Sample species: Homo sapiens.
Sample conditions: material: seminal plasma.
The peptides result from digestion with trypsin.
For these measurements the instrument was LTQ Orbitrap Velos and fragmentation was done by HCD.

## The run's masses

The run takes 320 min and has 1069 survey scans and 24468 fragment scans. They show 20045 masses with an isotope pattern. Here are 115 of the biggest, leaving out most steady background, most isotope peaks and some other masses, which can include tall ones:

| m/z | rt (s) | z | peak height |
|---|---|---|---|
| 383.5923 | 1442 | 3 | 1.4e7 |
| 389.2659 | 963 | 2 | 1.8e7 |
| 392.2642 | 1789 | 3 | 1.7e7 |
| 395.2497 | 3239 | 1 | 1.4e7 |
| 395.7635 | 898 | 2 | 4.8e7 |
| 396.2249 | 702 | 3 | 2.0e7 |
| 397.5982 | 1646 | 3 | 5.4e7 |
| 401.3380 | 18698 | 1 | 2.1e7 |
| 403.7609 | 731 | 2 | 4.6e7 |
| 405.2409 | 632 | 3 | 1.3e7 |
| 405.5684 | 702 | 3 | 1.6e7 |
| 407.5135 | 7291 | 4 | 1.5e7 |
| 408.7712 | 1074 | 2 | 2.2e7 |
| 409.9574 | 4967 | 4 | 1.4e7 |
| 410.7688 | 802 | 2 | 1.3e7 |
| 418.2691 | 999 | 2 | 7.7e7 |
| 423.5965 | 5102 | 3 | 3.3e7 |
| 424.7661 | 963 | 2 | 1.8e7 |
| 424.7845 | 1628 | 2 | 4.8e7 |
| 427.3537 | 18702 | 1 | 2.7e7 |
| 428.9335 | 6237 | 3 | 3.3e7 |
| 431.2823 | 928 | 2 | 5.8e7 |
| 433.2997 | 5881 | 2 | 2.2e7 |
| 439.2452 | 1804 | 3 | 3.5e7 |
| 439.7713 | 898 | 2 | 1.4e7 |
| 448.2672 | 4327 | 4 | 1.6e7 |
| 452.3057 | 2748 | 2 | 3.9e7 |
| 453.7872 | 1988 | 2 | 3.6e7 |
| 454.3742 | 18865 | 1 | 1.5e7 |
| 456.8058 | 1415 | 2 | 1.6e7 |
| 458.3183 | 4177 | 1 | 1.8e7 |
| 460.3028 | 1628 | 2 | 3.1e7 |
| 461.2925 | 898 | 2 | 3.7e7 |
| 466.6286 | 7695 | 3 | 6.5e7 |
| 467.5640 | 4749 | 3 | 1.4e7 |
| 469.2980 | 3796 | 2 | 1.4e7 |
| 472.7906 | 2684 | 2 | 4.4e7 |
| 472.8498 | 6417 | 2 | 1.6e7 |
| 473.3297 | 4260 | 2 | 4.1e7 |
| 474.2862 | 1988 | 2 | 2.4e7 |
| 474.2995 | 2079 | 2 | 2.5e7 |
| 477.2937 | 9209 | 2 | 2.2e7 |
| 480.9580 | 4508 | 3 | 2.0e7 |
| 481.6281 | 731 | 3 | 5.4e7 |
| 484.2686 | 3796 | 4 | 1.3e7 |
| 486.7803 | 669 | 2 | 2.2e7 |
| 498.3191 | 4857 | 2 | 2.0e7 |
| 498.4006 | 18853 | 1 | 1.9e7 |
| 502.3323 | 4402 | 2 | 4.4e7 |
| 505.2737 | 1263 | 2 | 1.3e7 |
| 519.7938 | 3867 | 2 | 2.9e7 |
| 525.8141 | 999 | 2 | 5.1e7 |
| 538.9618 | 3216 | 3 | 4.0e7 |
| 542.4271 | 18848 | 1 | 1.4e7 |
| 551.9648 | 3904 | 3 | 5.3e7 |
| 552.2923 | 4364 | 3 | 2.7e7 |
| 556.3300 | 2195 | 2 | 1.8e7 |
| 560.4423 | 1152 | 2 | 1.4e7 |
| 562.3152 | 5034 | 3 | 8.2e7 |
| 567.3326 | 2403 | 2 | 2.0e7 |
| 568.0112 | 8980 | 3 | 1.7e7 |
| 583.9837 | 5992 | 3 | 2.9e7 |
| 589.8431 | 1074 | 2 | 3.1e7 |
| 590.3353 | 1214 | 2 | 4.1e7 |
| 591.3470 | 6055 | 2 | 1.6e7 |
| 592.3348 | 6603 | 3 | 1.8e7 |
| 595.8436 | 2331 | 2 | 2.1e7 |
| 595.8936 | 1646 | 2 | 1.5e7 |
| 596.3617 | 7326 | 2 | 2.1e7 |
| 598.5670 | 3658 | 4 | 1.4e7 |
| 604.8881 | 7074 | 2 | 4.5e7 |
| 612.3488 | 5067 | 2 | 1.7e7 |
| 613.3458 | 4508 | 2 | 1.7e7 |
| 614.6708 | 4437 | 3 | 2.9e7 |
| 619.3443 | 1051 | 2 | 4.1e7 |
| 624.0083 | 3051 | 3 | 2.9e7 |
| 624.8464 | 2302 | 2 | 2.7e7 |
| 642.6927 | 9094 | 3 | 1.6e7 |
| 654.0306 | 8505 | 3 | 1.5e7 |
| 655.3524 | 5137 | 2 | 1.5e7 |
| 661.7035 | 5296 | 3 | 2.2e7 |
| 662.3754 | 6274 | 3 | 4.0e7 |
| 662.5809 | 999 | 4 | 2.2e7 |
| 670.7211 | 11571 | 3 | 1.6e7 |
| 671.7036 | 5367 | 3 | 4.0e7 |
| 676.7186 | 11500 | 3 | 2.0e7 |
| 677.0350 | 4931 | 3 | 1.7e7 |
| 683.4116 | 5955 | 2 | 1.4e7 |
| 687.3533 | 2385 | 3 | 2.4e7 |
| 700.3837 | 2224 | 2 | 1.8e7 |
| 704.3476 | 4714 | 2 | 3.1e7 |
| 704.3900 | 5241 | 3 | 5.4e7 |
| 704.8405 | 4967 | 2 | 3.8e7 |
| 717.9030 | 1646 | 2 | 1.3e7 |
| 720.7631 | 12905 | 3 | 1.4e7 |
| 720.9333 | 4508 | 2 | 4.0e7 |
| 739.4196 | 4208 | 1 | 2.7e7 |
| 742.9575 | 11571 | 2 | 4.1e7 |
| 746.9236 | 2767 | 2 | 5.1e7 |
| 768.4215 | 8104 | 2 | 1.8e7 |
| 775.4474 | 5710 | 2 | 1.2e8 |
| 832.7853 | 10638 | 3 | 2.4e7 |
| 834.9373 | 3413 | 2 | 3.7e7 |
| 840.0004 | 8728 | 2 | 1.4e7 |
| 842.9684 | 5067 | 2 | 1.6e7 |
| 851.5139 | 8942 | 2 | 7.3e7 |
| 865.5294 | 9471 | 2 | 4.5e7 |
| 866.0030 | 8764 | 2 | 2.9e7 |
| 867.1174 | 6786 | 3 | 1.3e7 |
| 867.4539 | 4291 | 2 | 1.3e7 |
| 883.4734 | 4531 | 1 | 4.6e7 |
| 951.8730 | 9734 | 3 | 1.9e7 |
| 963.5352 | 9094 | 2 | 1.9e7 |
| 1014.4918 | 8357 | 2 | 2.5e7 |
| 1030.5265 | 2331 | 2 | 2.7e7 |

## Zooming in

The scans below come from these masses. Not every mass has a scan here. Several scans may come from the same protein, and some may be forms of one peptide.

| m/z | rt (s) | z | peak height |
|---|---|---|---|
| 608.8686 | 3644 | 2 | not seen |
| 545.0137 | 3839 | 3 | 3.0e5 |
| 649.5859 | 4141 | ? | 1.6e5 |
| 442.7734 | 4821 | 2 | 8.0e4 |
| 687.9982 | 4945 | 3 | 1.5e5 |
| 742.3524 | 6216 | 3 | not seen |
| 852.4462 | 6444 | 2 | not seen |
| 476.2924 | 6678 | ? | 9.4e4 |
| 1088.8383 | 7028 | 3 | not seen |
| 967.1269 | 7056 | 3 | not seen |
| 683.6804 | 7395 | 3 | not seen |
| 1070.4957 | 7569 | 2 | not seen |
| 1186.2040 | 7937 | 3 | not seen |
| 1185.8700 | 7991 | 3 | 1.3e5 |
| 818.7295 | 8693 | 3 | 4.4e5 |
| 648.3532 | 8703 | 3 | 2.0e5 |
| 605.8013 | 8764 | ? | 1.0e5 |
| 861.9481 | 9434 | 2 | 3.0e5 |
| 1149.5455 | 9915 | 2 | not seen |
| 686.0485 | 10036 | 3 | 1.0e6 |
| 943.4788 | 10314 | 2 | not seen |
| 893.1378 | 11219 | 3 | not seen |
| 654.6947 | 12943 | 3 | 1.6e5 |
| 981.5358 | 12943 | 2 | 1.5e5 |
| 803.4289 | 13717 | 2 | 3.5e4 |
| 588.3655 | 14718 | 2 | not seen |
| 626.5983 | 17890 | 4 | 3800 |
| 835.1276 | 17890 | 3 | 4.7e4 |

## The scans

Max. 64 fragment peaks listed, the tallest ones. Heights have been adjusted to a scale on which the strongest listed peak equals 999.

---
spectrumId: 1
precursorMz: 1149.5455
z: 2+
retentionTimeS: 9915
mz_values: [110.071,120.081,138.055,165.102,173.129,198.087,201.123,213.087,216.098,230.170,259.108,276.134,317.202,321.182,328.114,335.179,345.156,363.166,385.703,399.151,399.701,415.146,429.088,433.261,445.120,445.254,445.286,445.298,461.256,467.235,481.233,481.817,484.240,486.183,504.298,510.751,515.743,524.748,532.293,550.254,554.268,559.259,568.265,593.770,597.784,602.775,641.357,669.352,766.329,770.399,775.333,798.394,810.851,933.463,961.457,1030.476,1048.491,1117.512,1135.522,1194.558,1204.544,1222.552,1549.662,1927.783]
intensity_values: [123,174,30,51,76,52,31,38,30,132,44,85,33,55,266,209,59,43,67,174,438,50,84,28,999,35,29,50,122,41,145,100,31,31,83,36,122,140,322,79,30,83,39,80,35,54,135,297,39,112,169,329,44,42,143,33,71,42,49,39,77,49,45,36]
Matched peaks:
110.071  imm(H)
120.081  imm(F)
198.087  internal GSA-18
216.098  internal GSA
230.170  cleaved tag
317.202  b(1)
328.114  internal PDD
345.156  internal FQS-18
363.166  internal FQS
399.151  internal PDDA
415.146  internal SPDD
433.261  a(3)
461.256  b(3)
504.298  a(4)
532.293  b(4)
602.775  b(10)-18(2+)
641.357  a(5)
669.352  b(5)
766.329  b(13)-18(2+)
770.399  a(6)
775.333  b(13)(2+)
798.394  b(6)
810.851  b(14)(2+)
933.463  a(7)
961.457  b(7)
1030.476  b(8)-18
1048.491  b(8)
1117.512  b(9)-18
1135.522  b(9)
1194.558  a(10)
1204.544  b(10)-18
1222.552  b(10)
1549.662  b(13)
Peptide call: (tmt)-SGSAHEYSSSPDDAIFQSLA [0.99]

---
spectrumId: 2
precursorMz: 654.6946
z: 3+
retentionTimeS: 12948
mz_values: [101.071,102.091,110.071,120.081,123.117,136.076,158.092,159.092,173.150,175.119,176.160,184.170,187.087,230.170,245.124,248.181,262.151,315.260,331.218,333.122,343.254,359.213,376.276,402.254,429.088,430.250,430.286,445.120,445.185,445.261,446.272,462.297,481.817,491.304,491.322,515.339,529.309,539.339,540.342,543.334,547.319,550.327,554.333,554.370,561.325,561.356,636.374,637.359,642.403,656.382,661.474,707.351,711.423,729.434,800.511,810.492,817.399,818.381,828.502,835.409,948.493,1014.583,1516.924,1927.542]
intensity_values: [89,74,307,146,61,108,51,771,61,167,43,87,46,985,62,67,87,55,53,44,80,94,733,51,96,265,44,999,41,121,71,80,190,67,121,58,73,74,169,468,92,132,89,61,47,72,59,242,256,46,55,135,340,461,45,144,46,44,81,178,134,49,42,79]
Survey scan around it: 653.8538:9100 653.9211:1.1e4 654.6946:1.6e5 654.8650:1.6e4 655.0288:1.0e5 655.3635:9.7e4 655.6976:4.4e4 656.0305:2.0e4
Matched peaks:
101.071  imm(Q)
158.092  y(1)-17
159.092  imm(W)
175.119  y(1)
230.170  cleaved tag
245.124  y(2)-17
262.151  y(2)
331.218  a(1)
333.122  internal C(cam)TA
359.213  b(1)
402.254  a(2)
430.250  b(2)
446.272  y(4)
515.339  a(3)
529.309  y(5)-18
543.334  b(3)
547.319  y(5)
642.403  b(4)
707.351  y(6)
711.423  b(5)-18
729.434  b(5)
800.511  a(6)
810.492  b(6)-18
817.399  y(7)-18
818.381  y(7)-17
828.502  b(6)
835.409  y(7)
948.493  y(8)
1014.583  b(7)
Peptide call: (tmt)-EALVSVWLQC(cam)TAISR [0.99]

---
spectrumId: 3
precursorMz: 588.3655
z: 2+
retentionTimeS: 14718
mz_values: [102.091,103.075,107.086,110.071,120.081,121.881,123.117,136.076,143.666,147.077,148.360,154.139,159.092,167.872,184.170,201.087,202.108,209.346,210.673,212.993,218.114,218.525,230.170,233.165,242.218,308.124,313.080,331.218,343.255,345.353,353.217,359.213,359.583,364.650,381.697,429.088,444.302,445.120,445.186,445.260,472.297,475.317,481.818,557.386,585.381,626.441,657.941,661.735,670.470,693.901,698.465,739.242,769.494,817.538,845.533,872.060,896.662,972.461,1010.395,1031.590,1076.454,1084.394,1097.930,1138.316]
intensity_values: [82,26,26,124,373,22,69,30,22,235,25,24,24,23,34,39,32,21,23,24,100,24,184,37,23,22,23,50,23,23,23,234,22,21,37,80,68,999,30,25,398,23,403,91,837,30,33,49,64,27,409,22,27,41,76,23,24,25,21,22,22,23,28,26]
Matched peaks:
120.081  imm(F)
147.077  y(1)
201.087  y(2)-17
218.114  y(2)
230.170  cleaved tag
331.218  a(1)
359.213  b(1)
444.302  a(2)
472.297  b(2)
557.386  a(3)
585.381  b(3)
670.470  a(4)
698.465  b(4)
817.538  a(5)
845.533  b(5)
Peptide call: (tmt)-ELLIFLAQ [0.99]

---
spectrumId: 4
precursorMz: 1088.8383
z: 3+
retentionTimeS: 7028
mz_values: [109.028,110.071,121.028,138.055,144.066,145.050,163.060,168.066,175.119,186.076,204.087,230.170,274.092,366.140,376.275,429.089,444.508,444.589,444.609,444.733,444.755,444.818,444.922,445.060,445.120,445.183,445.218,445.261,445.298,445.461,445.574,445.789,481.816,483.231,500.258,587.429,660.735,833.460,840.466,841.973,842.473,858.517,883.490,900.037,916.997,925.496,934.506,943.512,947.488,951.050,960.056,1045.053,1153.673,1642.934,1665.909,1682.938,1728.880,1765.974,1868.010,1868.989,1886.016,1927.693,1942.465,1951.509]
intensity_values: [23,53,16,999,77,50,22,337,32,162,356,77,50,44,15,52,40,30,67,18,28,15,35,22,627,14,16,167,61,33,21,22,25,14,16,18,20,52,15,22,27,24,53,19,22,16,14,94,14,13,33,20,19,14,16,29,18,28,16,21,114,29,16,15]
Matched peaks:
110.071  imm(H)
138.055  HexNAc fragment oxonium
144.066  HexNAc fragment oxonium
168.066  HexNAc-2H2O oxonium
175.119  y(1)
186.076  HexNAc-H2O oxonium
204.087  HexNAc oxonium
230.170  cleaved tag
366.140  HexHexNAc oxonium
483.231  y(4)-17
500.258  y(4)
840.466  y(7)
841.973  Y0(2+)
842.473  Y0(2+)+i
943.512  Y1(2+)
1045.053  Y2(2+)
1153.673  y(10)
1682.938  Y0
1886.016  Y1
Peptide call: (tmt)-GN(HexNAc3Hex6)ETIVNLIHSTR [0.90]

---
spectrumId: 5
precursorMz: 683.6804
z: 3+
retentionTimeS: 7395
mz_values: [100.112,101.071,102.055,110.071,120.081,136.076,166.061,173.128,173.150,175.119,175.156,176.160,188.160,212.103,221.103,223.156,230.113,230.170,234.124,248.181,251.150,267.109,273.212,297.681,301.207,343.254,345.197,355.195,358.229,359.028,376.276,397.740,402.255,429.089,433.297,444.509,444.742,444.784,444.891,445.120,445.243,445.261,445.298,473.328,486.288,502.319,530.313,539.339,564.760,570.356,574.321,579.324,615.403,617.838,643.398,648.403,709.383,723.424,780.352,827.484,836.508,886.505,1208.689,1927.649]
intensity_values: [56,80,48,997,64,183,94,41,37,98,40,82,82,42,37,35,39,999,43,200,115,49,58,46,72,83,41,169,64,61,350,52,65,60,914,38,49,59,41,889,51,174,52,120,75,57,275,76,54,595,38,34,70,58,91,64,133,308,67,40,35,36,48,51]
Matched peaks:
102.055  imm(E)
110.071  imm(H)
136.076  imm(Y)
175.119  y(1)
230.170  cleaved tag
297.681  b(4)(2+)
343.254  b(1)
355.195  b(5)(2+)
709.383  b(5)
780.352  y(6)
Peptide call: (tmt)-LHGGDLVANYPYDETR [0.40]

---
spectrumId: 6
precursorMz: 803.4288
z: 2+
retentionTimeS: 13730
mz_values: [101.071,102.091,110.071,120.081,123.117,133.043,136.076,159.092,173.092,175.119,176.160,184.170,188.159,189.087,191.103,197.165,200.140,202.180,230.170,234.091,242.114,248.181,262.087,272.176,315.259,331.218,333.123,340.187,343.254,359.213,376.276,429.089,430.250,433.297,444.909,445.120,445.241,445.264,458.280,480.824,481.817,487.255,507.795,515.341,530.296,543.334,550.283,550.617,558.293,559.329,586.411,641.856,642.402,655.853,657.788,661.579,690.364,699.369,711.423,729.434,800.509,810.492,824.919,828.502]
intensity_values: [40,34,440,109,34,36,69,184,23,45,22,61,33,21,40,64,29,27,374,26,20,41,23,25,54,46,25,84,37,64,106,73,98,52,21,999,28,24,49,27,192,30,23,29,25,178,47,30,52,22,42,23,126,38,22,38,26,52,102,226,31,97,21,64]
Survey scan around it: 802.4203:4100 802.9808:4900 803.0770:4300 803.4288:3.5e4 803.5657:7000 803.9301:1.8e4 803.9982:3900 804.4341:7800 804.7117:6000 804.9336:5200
Compared with scan 2, the neutral mass is about 356.22 Da lighter. Recurring here: that scan's b(1), b(2), b(3), b(4), b(5) and b(6). Moved by the same mass: that scan's y(5) to 191.103 (y(2) here).
Matched peaks:
101.071  imm(Q)
133.043  imm(C(cam))
159.092  imm(W)
173.092  y(2)-18
191.103  y(2)
230.170  cleaved tag
331.218  a(1)
333.123  y(3)-18
359.213  b(1)
430.250  b(2)
515.341  a(3)
543.334  b(3)
642.402  b(4)
711.423  b(5)-18
729.434  b(5)
800.509  a(6)
810.492  b(6)-18
828.502  b(6)
Peptide call: (tmt)-EALVSVWLQC(cam)TA [0.99]

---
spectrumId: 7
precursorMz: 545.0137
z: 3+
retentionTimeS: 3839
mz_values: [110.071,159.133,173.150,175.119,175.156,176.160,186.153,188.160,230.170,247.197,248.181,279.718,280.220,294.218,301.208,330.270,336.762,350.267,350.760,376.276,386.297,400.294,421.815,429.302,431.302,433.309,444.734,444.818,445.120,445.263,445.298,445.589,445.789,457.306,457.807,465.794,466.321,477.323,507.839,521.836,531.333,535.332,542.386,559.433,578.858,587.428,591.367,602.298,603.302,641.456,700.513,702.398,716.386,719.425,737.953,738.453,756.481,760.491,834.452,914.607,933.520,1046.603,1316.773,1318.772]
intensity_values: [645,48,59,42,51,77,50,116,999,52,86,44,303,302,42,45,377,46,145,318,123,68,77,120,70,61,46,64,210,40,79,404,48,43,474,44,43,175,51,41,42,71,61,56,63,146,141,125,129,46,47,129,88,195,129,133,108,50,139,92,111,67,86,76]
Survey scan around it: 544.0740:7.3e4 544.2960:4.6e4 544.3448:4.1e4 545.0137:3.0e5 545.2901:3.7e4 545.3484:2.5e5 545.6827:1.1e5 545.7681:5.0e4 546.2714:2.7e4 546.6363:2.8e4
Matched peaks:
230.170  cleaved tag
294.218  b(1)(2+)
350.760  b(2)(2+)
376.276  y(1)
400.294  b(3)(2+)
457.807  b(4)(2+)
477.323  y(2)
521.836  b(5)(2+)
559.433  a(1)
578.858  b(6)(2+)
587.428  b(1)
591.367  y(3)
700.513  b(2)
702.398  y(4)-17
719.425  y(4)
834.452  y(5)
914.607  b(4)
933.520  y(6)
1046.603  y(7)
Peptide call: (tmt)-K(tmt)IVDQNTK(tmt) [0.99]

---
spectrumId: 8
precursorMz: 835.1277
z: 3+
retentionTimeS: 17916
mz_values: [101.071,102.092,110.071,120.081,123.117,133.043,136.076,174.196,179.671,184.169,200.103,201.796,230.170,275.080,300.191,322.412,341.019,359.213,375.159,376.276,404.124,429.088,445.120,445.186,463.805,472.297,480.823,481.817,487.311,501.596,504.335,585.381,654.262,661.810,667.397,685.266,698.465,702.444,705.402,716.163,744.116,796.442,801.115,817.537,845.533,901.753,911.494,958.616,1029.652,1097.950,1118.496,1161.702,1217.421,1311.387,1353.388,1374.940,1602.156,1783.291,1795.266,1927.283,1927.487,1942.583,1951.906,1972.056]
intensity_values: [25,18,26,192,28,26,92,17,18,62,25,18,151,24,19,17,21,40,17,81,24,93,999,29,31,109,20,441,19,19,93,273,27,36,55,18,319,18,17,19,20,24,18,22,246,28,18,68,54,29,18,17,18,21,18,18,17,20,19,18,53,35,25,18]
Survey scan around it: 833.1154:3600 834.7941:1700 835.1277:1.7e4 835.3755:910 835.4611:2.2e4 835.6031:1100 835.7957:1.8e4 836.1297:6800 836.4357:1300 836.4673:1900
Compared with scan 3, the neutral mass is about 1327.64 Da heavier. Recurring here: scan 3's b(1), b(2), b(3), b(4) and b(5).
Matched peaks:
101.071  imm(Q)
120.081  imm(F)
133.043  imm(C(cam))
136.076  imm(Y)
230.170  cleaved tag
359.213  b(1)
376.276  y(1)
404.124  internal C(cam)NE
472.297  b(2)
487.311  y(2)-17
504.335  y(2)
585.381  b(3)
667.397  y(3)
698.465  b(4)
796.442  y(4)
817.537  a(5)
845.533  b(5)
958.616  b(6)
1029.652  b(7)
Peptide call: (tmt)-ELLIFLAQYLC(cam)NEYQK(tmt) [0.99]

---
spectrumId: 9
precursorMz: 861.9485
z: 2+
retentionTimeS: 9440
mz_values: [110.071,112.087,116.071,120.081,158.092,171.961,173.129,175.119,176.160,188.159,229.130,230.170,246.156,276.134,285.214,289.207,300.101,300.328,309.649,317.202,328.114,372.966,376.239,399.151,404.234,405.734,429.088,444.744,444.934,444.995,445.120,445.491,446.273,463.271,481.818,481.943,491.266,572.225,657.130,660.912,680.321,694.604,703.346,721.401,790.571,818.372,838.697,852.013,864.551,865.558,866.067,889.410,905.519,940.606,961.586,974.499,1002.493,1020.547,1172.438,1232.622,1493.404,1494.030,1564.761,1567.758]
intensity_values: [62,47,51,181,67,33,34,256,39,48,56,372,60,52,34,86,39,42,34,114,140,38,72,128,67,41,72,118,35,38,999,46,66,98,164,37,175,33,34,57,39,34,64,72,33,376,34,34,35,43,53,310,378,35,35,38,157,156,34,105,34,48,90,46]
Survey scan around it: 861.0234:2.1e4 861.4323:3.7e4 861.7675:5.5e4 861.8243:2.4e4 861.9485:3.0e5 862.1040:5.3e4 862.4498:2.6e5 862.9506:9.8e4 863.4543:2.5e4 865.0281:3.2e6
Matched peaks:
112.087  imm(R-17)
120.081  imm(F)
158.092  y(1)-17
175.119  y(1)
229.130  y(2)-17
230.170  cleaved tag
246.156  y(2)
276.134  internal FQ
289.207  a(1)
317.202  b(1)
328.114  internal PDD
376.239  a(2)
399.151  internal PDDA
404.234  b(2)
446.273  y(4)
463.271  a(3)
491.266  b(3)
703.346  b(5)
721.401  y(6)
818.372  b(6)
889.410  b(7)
905.519  y(8)
974.499  a(8)
1002.493  b(8)
1020.547  y(9)
1232.622  y(11)
Peptide call: (tmt)-SSSPDDAIFQSLAR [0.99]

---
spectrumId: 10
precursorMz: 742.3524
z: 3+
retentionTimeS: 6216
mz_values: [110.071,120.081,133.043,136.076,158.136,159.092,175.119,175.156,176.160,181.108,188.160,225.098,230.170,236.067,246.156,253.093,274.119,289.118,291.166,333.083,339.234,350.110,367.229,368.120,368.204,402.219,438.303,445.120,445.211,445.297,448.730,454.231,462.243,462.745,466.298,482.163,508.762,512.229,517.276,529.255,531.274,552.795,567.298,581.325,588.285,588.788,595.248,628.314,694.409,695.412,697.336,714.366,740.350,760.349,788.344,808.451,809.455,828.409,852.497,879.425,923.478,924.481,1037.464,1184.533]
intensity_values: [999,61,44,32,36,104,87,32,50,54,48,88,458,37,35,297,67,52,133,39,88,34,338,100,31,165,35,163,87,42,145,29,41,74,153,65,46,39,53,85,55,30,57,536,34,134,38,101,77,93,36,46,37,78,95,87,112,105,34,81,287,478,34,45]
Matched peaks:
120.081  imm(F)
133.043  imm(C(cam))
136.076  imm(Y)
175.119  y(1)
230.170  cleaved tag
448.730  y(7)(2+)
512.229  y(4)-17
529.255  y(4)
567.298  b(3)
714.366  b(4)
828.409  b(5)
879.425  y(7)-17
Peptide call: (tmt)-YSSFNPAMSDPNRPPC(cam)R [0.85]

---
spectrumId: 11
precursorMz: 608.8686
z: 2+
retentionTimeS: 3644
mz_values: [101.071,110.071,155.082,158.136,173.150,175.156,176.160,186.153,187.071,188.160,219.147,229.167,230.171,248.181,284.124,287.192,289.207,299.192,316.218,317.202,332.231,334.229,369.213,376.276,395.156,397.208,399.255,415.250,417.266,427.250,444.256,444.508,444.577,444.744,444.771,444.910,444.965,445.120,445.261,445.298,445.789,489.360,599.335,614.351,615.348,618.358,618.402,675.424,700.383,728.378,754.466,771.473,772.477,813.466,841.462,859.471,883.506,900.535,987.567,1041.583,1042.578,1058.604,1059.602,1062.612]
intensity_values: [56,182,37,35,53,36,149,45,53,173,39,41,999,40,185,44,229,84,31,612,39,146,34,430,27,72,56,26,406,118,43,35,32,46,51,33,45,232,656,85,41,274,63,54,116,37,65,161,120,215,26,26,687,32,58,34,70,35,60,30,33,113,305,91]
Matched peaks:
101.071  imm(Q)
155.082  internal PG
187.071  internal GE
230.171  cleaved tag
284.124  internal PGE
289.207  a(1)
317.202  b(1)
376.276  y(1)
397.208  internal PGEL
417.266  a(2)
427.250  b(2)-18
445.261  b(2)
489.360  y(2)
599.335  b(4)
618.402  y(3)
675.424  y(4)
700.383  a(5)
728.378  b(5)
754.466  y(5)-18
772.477  y(5)
813.466  a(6)
841.462  b(6)
883.506  y(6)-17
900.535  y(6)
Peptide call: (tmt)-SQPGELK(tmt) [0.99]

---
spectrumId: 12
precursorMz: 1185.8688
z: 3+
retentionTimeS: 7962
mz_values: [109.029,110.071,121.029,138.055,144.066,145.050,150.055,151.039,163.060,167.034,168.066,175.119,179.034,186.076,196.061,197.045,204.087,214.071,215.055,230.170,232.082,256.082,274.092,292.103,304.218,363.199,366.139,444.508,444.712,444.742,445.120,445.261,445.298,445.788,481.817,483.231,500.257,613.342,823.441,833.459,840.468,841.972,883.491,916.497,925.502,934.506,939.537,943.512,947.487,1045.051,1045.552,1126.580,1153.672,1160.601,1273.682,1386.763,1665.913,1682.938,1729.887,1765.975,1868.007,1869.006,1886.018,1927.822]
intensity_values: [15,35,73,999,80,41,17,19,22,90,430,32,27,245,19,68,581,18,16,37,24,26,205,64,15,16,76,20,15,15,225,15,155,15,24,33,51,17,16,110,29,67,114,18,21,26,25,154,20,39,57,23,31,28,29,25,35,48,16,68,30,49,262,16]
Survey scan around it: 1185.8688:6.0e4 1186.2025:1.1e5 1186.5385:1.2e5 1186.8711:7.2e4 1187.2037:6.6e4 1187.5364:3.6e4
Matched peaks:
110.071  imm(H)
138.055  HexNAc fragment oxonium
144.066  HexNAc fragment oxonium
168.066  HexNAc-2H2O oxonium
175.119  y(1)
186.076  HexNAc-H2O oxonium
204.087  HexNAc oxonium
230.170  cleaved tag
274.092  NeuAc-H2O oxonium
292.103  NeuAc oxonium
363.199  y(3)
366.139  HexHexNAc oxonium
483.231  y(4)-17
500.257  y(4)
613.342  y(5)
823.441  y(7)-17
840.468  y(7)
841.972  Y0(2+)
939.537  y(8)
943.512  Y1(2+)
1045.051  Y2(2+)
1045.552  Y2(2+)+i
1153.672  y(10)
1682.938  Y0
1886.018  Y1
Peptide call: (tmt)-GN(HexNAc3Hex6NeuAc1)ETIVNLIHSTR [0.90]

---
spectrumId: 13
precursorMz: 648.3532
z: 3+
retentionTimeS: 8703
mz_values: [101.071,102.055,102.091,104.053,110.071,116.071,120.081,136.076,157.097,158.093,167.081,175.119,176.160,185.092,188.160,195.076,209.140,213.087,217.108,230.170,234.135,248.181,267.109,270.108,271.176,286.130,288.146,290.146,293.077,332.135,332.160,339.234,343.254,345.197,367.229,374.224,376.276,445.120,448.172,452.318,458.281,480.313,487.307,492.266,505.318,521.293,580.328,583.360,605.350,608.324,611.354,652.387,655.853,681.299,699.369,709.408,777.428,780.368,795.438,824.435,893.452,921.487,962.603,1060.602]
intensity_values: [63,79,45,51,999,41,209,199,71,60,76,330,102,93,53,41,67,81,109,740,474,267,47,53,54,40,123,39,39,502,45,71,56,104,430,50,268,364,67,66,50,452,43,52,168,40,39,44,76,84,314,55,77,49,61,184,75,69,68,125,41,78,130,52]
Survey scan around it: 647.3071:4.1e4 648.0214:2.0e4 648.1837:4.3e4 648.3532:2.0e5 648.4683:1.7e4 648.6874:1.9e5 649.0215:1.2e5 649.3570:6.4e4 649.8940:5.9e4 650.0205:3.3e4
Matched peaks:
102.055  imm(E)
104.053  imm(M)
110.071  imm(H)
120.081  imm(F)
157.097  internal PS-28
167.081  internal PS-18
185.092  internal PS
213.087  internal PD
230.170  cleaved tag
270.108  internal PDG
339.234  a(1)
367.229  b(1)
376.276  y(1)
452.318  a(2)
480.313  b(2)
487.307  y(2)-18
505.318  y(2)
583.360  a(3)
611.354  b(3)
652.387  y(3)
709.408  y(4)
777.428  b(5)-18
795.438  b(5)
824.435  y(5)
921.487  y(6)
Peptide call: (tmt)-HIMPSLNPDGFEK(tmt) [0.99]

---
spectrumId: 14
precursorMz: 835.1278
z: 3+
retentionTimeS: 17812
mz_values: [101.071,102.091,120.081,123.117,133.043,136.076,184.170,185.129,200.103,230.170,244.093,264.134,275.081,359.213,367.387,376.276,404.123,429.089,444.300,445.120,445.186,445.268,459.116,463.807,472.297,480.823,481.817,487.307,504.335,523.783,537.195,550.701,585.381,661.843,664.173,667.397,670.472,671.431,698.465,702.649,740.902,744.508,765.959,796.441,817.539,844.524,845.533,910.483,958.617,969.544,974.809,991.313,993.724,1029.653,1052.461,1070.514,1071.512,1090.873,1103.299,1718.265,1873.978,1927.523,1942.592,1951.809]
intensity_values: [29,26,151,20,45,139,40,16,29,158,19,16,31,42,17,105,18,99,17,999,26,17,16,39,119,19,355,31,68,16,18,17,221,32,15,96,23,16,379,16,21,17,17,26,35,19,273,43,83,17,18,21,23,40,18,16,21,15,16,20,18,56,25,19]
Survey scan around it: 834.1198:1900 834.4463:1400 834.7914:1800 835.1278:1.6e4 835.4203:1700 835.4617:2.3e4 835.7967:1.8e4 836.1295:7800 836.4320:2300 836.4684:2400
Same precursor as scan 8, but 2 min earlier. Recurring here: scan 8's b(4), b(5), b(6), b(7), y(1), y(2), y(3) and y(4).
Matched peaks:
101.071  imm(Q)
120.081  imm(F)
133.043  imm(C(cam))
136.076  imm(Y)
185.129  internal LA
200.103  internal AQ
230.170  cleaved tag
244.093  internal NE
275.081  internal C(cam)N
359.213  b(1)
376.276  y(1)
404.123  internal C(cam)NE
444.300  a(2)
472.297  b(2)
487.307  y(2)-17
504.335  y(2)
585.381  b(3)
667.397  y(3)
670.472  a(4)
698.465  b(4)
796.441  y(4)
817.539  a(5)
845.533  b(5)
910.483  y(5)
958.617  b(6)
1029.653  b(7)
1070.514  y(6)
1071.512  y(6)+i
Peptide call: (tmt)-ELLIFLAQYLC(cam)NEYQK(tmt) [0.99]

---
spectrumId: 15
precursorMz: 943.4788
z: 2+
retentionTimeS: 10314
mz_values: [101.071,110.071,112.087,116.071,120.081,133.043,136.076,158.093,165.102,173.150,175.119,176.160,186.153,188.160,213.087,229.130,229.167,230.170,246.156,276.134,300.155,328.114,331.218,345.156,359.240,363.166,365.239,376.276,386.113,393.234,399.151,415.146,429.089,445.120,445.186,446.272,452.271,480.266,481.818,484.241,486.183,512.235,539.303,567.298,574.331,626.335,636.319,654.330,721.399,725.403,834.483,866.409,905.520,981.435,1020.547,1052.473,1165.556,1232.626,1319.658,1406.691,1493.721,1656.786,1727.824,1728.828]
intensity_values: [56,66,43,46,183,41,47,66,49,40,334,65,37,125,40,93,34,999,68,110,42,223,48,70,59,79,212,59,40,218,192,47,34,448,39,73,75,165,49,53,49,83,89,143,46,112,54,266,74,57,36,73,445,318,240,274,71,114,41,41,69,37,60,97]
Relative to scan 9, this peptide measures about 163.06 Da heavier. The peaks in common include scan 9's y(1), y(2), y(4), y(6), y(8), y(9) and y(11). Moved by the same mass: scan 9's b(1) to 480.266 (b(2) here), b(2) to 567.298 (b(3) here), b(3) to 654.330 (b(4) here), b(5) to 866.409 (b(6) here), b(6) to 981.435 (b(7) here).
Matched peaks:
101.071  imm(Q)
112.087  imm(R-17)
120.081  imm(F)
136.076  imm(Y)
158.093  y(1)-17
175.119  y(1)
213.087  internal PD
229.130  y(2)-17
230.170  cleaved tag
246.156  y(2)
276.134  internal FQ
300.155  internal DAI
328.114  internal PDD
345.156  internal FQS-18
359.240  y(3)
363.166  internal FQS
365.239  a(1)
393.234  b(1)
399.151  internal PDDA
415.146  internal SPDD
446.272  y(4)
452.271  a(2)
480.266  b(2)
512.235  internal PDDAI
539.303  a(3)
567.298  b(3)
574.331  y(5)
626.335  a(4)
636.319  b(4)-18
654.330  b(4)
721.399  y(6)
834.483  y(7)
866.409  b(6)
905.520  y(8)
981.435  b(7)
1020.547  y(9)
1052.473  b(8)
1165.556  b(9)
1232.626  y(11)
1319.658  y(12)
1406.691  y(13)
1493.721  y(14)
Peptide call: (tmt)-YSSSPDDAIFQSLAR [0.99]

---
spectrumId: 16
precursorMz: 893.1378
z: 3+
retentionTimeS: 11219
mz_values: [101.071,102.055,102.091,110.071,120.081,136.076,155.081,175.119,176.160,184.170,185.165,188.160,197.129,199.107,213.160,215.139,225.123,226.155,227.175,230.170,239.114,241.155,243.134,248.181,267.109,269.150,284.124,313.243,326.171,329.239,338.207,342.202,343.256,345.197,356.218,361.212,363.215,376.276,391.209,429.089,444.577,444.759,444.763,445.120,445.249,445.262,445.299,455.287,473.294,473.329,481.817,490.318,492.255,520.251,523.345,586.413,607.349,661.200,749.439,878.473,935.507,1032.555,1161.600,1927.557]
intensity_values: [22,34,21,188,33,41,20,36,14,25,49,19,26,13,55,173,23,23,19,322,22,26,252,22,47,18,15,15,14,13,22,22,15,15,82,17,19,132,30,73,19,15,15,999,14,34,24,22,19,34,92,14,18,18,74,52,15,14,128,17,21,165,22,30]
Matched peaks:
102.055  a(1)
110.071  imm(H)
120.081  imm(F)
215.139  a(2)
225.123  b(2)-18
230.170  cleaved tag
243.134  b(2)
284.124  internal EPG
338.207  b(3)-18
342.202  internal VIE
356.218  b(3)
376.276  y(1)
391.209  internal PGVH
455.287  b(4)
520.251  internal PGVHE
523.345  y(2)
749.439  y(4)
935.507  y(6)
1032.555  y(7)
1161.600  y(8)
Peptide call: ELLVIELSDNPGVHEPGEPEFK(tmt) [0.90]

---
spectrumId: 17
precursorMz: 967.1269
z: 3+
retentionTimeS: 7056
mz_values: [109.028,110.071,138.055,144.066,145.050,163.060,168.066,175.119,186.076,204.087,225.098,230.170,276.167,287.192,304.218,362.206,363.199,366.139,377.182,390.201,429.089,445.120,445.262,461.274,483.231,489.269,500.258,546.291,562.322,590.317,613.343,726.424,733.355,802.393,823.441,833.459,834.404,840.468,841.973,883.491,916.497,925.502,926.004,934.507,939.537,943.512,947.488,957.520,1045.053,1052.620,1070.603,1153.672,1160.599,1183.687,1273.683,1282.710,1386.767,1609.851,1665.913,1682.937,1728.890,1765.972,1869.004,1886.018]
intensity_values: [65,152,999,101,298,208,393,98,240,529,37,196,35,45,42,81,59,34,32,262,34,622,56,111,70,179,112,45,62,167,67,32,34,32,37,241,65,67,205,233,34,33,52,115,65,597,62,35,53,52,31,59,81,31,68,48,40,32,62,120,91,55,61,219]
Matched peaks:
110.071  imm(H)
138.055  HexNAc fragment oxonium
144.066  HexNAc fragment oxonium
168.066  HexNAc-2H2O oxonium
175.119  y(1)
186.076  HexNAc-H2O oxonium
204.087  HexNAc oxonium
225.098  internal HS
230.170  cleaved tag
276.167  y(2)
287.192  b(1)
363.199  y(3)
366.139  HexHexNAc oxonium
483.231  y(4)-17
500.258  y(4)
613.343  y(5)
726.424  y(6)
823.441  y(7)-17
840.468  y(7)
841.973  Y0(2+)
939.537  y(8)
943.512  Y1(2+)
957.520  b(7)
1045.053  Y2(2+)
1052.620  y(9)
1070.603  b(8)
1153.672  y(10)
1183.687  b(9)
1282.710  y(11)
1682.937  Y0
1886.018  Y1
Peptide call: (tmt)-GN(HexNAc2Hex5)ETIVNLIHSTR [0.90]

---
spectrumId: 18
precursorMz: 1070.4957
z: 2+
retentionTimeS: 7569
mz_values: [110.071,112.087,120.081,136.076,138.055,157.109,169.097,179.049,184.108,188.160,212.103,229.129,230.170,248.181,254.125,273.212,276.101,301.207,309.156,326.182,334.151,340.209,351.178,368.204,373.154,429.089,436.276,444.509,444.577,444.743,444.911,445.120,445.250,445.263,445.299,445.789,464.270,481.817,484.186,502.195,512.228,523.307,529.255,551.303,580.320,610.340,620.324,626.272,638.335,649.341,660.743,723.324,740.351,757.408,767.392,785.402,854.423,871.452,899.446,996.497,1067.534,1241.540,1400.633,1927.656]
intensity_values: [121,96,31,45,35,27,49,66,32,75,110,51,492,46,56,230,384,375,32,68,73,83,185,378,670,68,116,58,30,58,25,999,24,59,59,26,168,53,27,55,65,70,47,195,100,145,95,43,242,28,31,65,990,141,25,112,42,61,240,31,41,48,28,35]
Matched peaks:
112.087  imm(R-17)
120.081  imm(F)
136.076  imm(Y)
169.097  internal PA
179.049  y(1)
184.108  internal NP-28
212.103  internal NP
230.170  cleaved tag
273.212  a(1)
276.101  y(2)
301.207  b(1)
368.204  internal PNR
373.154  y(3)
436.276  a(2)
464.270  b(2)
502.195  internal PAMSD
512.228  y(4)-17
523.307  a(3)
529.255  y(4)
551.303  b(3)
610.340  a(4)
620.324  b(4)-18
626.272  y(5)-17
638.335  b(4)
723.324  y(6)-17
740.351  y(6)
757.408  a(5)
767.392  b(5)-18
785.402  b(5)
871.452  a(6)
899.446  b(6)
996.497  b(7)
1067.534  b(8)
1241.540  y(11)
1400.633  b(11)
Peptide call: (tmt)-AYSSFNPAMSDPNRPPC(cam) [0.99]

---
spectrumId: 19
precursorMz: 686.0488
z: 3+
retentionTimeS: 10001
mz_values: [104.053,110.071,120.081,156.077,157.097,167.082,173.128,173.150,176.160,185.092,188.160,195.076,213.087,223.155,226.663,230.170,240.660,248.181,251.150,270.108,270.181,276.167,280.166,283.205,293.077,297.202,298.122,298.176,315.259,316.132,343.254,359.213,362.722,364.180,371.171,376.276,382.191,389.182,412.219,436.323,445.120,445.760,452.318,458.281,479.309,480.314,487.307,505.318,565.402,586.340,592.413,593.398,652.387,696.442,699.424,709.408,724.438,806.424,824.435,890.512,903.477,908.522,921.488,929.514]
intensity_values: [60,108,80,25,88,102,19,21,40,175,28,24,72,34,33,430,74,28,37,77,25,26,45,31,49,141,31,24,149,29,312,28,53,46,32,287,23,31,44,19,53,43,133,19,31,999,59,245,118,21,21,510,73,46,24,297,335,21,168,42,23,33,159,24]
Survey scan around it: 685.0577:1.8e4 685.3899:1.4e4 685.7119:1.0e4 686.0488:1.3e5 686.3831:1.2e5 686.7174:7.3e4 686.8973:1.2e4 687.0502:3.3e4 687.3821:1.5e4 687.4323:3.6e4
Compared with scan 13, this peptide measures about 113.09 Da heavier. Recurring here: scan 13's y(1), y(2), y(3), y(4), y(5) and y(6). Moved by the same mass: scan 13's b(1) to 480.314 (b(2) here), b(2) to 593.398 (b(3) here), b(3) to 724.438 (b(4) here), b(5) to 908.522 (b(6) here).
Matched peaks:
104.053  imm(M)
110.071  imm(H)
120.081  imm(F)
157.097  internal PS-28
167.082  internal PS-18
185.092  internal PS
213.087  internal PD
223.155  internal HI-28
230.170  cleaved tag
240.660  b(2)(2+)
251.150  internal HI
270.108  internal PDG
280.166  internal PSL-18
297.202  b(3)(2+)
298.122  internal MPS-18
298.176  internal PSL
315.259  a(1)
316.132  internal MPS
343.254  b(1)
362.722  b(4)(2+)
376.276  y(1)
382.191  internal HIM
412.219  internal PSLN
445.760  b(6)-18(2+)
452.318  a(2)
480.314  b(2)
487.307  y(2)-18
505.318  y(2)
565.402  a(3)
593.398  b(3)
652.387  y(3)
696.442  a(4)
709.408  y(4)
724.438  b(4)
806.424  y(5)-18
824.435  y(5)
890.512  b(6)-18
903.477  y(6)-18
908.522  b(6)
921.488  y(6)
Peptide call: (tmt)-IHIMPSLNPDGFEK(tmt) [0.99]

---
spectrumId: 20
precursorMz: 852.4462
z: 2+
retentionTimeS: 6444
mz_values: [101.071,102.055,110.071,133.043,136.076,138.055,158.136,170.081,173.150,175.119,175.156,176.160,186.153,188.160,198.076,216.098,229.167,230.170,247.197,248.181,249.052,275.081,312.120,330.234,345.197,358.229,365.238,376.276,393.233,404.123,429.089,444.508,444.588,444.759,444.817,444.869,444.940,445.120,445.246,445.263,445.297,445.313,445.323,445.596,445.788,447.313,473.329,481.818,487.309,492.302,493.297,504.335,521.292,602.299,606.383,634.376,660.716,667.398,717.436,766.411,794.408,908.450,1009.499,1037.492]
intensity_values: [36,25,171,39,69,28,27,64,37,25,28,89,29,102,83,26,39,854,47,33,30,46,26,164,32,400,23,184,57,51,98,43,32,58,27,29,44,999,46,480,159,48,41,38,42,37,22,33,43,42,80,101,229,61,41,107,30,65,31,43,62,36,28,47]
Relative to scan 8, the neutral mass is about 799.48 Da lighter. Shared peaks include that scan's y(1), y(2) and y(3).
Matched peaks:
101.071  imm(Q)
102.055  imm(E)
133.043  imm(C(cam))
136.076  imm(Y)
230.170  cleaved tag
330.234  a(1)
358.229  b(1)
376.276  y(1)
404.123  internal C(cam)NE
487.309  y(2)-17
493.297  a(2)
504.335  y(2)
521.292  b(2)
606.383  a(3)
634.376  b(3)
667.398  y(3)
766.411  a(4)
794.408  b(4)
908.450  b(5)
1009.499  a(6)
1037.492  b(6)
Peptide call: (tmt)-QYLC(cam)NEYQK(tmt) [0.99]

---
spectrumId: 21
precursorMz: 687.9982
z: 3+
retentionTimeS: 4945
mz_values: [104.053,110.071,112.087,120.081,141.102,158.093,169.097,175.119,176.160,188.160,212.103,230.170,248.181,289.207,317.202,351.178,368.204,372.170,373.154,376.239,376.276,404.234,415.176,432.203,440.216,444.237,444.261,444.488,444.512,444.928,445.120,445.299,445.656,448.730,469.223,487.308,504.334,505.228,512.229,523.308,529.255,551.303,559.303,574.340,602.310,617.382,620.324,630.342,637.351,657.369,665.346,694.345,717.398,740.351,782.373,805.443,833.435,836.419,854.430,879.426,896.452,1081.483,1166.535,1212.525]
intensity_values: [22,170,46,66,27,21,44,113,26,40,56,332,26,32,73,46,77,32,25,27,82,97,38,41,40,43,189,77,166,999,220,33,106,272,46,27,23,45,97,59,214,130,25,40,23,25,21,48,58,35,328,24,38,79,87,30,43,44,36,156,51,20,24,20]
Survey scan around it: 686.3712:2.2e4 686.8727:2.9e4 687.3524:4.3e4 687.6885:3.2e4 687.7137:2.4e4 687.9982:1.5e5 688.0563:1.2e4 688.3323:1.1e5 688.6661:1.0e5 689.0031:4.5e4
Relative to scan 10, this peptide measures about 163.06 Da lighter. Shared peaks include that scan's y(1), y(4) and y(7)(2+). Moved by the same mass: that scan's b(3) to 404.234 (b(2) here), b(4) to 551.303 (b(3) here), b(5) to 665.346 (b(4) here).
Matched peaks:
104.053  imm(M)
112.087  imm(R-17)
120.081  imm(F)
158.093  y(1)-17
175.119  y(1)
230.170  cleaved tag
289.207  a(1)
317.202  b(1)
368.204  internal PNR
376.239  a(2)
404.234  b(2)
415.176  y(3)-17
432.203  y(3)
440.216  y(7)-17(2+)
448.730  y(7)(2+)
512.229  y(4)-17
523.308  a(3)
529.255  y(4)
551.303  b(3)
637.351  a(4)
665.346  b(4)
782.373  y(6)-17
805.443  a(6)
833.435  b(6)
879.426  y(7)-17
896.452  y(7)
1081.483  y(9)-17
1166.535  b(9)
1212.525  y(10)-17
Peptide call: (tmt)-SSFNPAMSDPNRPPC(cam)R [0.99]

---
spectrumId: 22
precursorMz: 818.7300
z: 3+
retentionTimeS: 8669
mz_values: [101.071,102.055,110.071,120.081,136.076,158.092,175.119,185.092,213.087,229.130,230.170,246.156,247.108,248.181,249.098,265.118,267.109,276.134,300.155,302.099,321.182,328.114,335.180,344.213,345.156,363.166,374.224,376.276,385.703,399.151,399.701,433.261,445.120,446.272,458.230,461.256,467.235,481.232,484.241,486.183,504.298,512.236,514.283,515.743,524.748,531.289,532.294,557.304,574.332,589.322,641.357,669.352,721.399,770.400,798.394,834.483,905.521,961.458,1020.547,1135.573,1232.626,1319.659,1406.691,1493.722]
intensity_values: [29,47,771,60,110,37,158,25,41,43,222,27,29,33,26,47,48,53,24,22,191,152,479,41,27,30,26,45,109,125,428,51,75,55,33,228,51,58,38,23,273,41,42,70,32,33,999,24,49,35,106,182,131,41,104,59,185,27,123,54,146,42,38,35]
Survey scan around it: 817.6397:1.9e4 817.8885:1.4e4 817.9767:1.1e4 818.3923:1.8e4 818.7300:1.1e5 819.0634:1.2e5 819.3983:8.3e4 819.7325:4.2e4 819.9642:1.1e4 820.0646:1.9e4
Relative to scan 1, the neutral mass is about 156.09 Da heavier. Shared peaks include scan 1's b(3), b(4), b(5), b(6) and b(7).
Matched peaks:
101.071  imm(Q)
102.055  imm(E)
110.071  imm(H)
120.081  imm(F)
136.076  imm(Y)
158.092  y(1)-17
175.119  y(1)
185.092  internal SP
213.087  internal PD
229.130  y(2)-17
230.170  cleaved tag
246.156  y(2)
249.098  internal HE-18
267.109  internal HE
276.134  internal FQ
300.155  internal DAI
302.099  internal DDA
328.114  internal PDD
335.180  b(5)(2+)
345.156  internal FQS-18
363.166  internal FQS
374.224  b(2)
399.151  internal PDDA
399.701  b(6)(2+)
433.261  a(3)
446.272  y(4)
461.256  b(3)
481.232  b(7)(2+)
504.298  a(4)
512.236  internal PDDAI
514.283  b(4)-18
515.743  b(8)-18(2+)
524.748  b(8)(2+)
532.294  b(4)
557.304  y(5)-17
574.332  y(5)
641.357  a(5)
669.352  b(5)
721.399  y(6)
770.400  a(6)
798.394  b(6)
834.483  y(7)
905.521  y(8)
961.458  b(7)
1020.547  y(9)
1135.573  y(10)
1232.626  y(11)
1319.659  y(12)
1406.691  y(13)
1493.722  y(14)
Peptide call: (tmt)-SGSAHEYSSSPDDAIFQSLAR [0.99]

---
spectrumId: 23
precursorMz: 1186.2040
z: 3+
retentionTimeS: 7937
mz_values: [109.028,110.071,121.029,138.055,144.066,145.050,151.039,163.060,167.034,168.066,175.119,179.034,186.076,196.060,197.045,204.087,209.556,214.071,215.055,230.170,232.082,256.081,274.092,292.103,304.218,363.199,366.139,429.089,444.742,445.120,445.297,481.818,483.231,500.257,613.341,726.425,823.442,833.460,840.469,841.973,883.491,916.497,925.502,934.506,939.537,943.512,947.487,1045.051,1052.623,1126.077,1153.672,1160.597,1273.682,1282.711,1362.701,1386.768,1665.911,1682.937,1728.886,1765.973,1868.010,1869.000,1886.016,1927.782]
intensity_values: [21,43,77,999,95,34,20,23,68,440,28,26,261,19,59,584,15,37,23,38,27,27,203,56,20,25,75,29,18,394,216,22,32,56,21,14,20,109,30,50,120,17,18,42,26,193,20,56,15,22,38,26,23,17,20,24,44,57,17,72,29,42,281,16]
Matched peaks:
110.071  imm(H)
138.055  HexNAc fragment oxonium
144.066  HexNAc fragment oxonium
168.066  HexNAc-2H2O oxonium
175.119  y(1)
186.076  HexNAc-H2O oxonium
204.087  HexNAc oxonium
230.170  cleaved tag
274.092  NeuAc-H2O oxonium
292.103  NeuAc oxonium
363.199  y(3)
366.139  HexHexNAc oxonium
483.231  y(4)-17
500.257  y(4)
613.341  y(5)
726.425  y(6)
823.442  y(7)-17
840.469  y(7)
841.973  Y0(2+)
939.537  y(8)
943.512  Y1(2+)
1045.051  Y2(2+)
1052.623  y(9)
1126.077  Y3(2+)
1153.672  y(10)
1282.711  y(11)
1682.937  Y0
1886.016  Y1
Peptide call: (tmt)-GN(HexNAc3Hex6NeuAc1)ETIVNLIHSTR as its M+1 isotope [0.90]

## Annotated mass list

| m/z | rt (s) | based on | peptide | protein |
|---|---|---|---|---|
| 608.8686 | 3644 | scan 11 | (tmt)-SQPGELK(tmt) | CPE |
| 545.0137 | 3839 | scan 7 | (tmt)-K(tmt)IVDQNTK(tmt) | CPE |
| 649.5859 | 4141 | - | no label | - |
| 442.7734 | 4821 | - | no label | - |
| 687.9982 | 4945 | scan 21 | (tmt)-SSFNPAMSDPNRPPC(cam)R | CPE |
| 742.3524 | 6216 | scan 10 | (tmt)-YSSFNPAMSDPNRPPC(cam)R | CPE |
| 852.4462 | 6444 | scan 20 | (tmt)-QYLC(cam)NEYQK(tmt) | CPE |
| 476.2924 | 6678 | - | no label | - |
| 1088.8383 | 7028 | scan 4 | (tmt)-GN(HexNAc3Hex6)ETIVNLIHSTR | CPE |
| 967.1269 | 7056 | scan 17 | (tmt)-GN(HexNAc2Hex5)ETIVNLIHSTR | CPE |
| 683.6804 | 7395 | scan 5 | (tmt)-LHGGDLVANYPYDETR (only a guess) | CPE, if the peptide is right |
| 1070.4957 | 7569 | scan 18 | (tmt)-AYSSFNPAMSDPNRPPC(cam) | CPE |
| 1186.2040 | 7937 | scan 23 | (tmt)-GN(HexNAc3Hex6NeuAc1)ETIVNLIHSTR as its M+1 isotope | CPE |
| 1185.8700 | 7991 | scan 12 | (tmt)-GN(HexNAc3Hex6NeuAc1)ETIVNLIHSTR | CPE |
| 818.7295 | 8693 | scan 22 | (tmt)-SGSAHEYSSSPDDAIFQSLAR | CPE |
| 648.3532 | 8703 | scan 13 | (tmt)-HIMPSLNPDGFEK(tmt) | CPE |
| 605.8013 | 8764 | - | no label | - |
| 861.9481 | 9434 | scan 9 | (tmt)-SSSPDDAIFQSLAR | CPE |
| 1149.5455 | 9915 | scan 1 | (tmt)-SGSAHEYSSSPDDAIFQSLA | CPE |
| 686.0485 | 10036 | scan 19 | (tmt)-IHIMPSLNPDGFEK(tmt) | CPE |
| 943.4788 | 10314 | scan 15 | (tmt)-YSSSPDDAIFQSLAR | CPE |
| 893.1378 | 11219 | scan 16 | ELLVIELSDNPGVHEPGEPEFK(tmt) | CPE |
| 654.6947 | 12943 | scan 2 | (tmt)-EALVSVWLQC(cam)TAISR | CPE |
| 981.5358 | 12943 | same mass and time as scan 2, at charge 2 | (tmt)-EALVSVWLQC(cam)TAISR | CPE |
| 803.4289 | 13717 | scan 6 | (tmt)-EALVSVWLQC(cam)TA | CPE |
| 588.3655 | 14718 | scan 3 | (tmt)-ELLIFLAQ | CPE |
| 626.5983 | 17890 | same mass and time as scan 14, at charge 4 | (tmt)-ELLIFLAQYLC(cam)NEYQK(tmt) | CPE |
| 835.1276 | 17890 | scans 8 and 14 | (tmt)-ELLIFLAQYLC(cam)NEYQK(tmt) | CPE |

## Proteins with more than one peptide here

- Scans 1, 2, 3, 4, 6, 7, 8, 9, 10, 11, 12, 13, 14, 15, 16, 17, 18, 19, 20, 21, 22 and 23: 18 peptides of Carboxypeptidase E (CPE, P16870). These scans cover residues 61-75, 87-108, 122-164, 167-173, 217-224 and 263-301 of its 476 residues. Scan 5 may belong here too.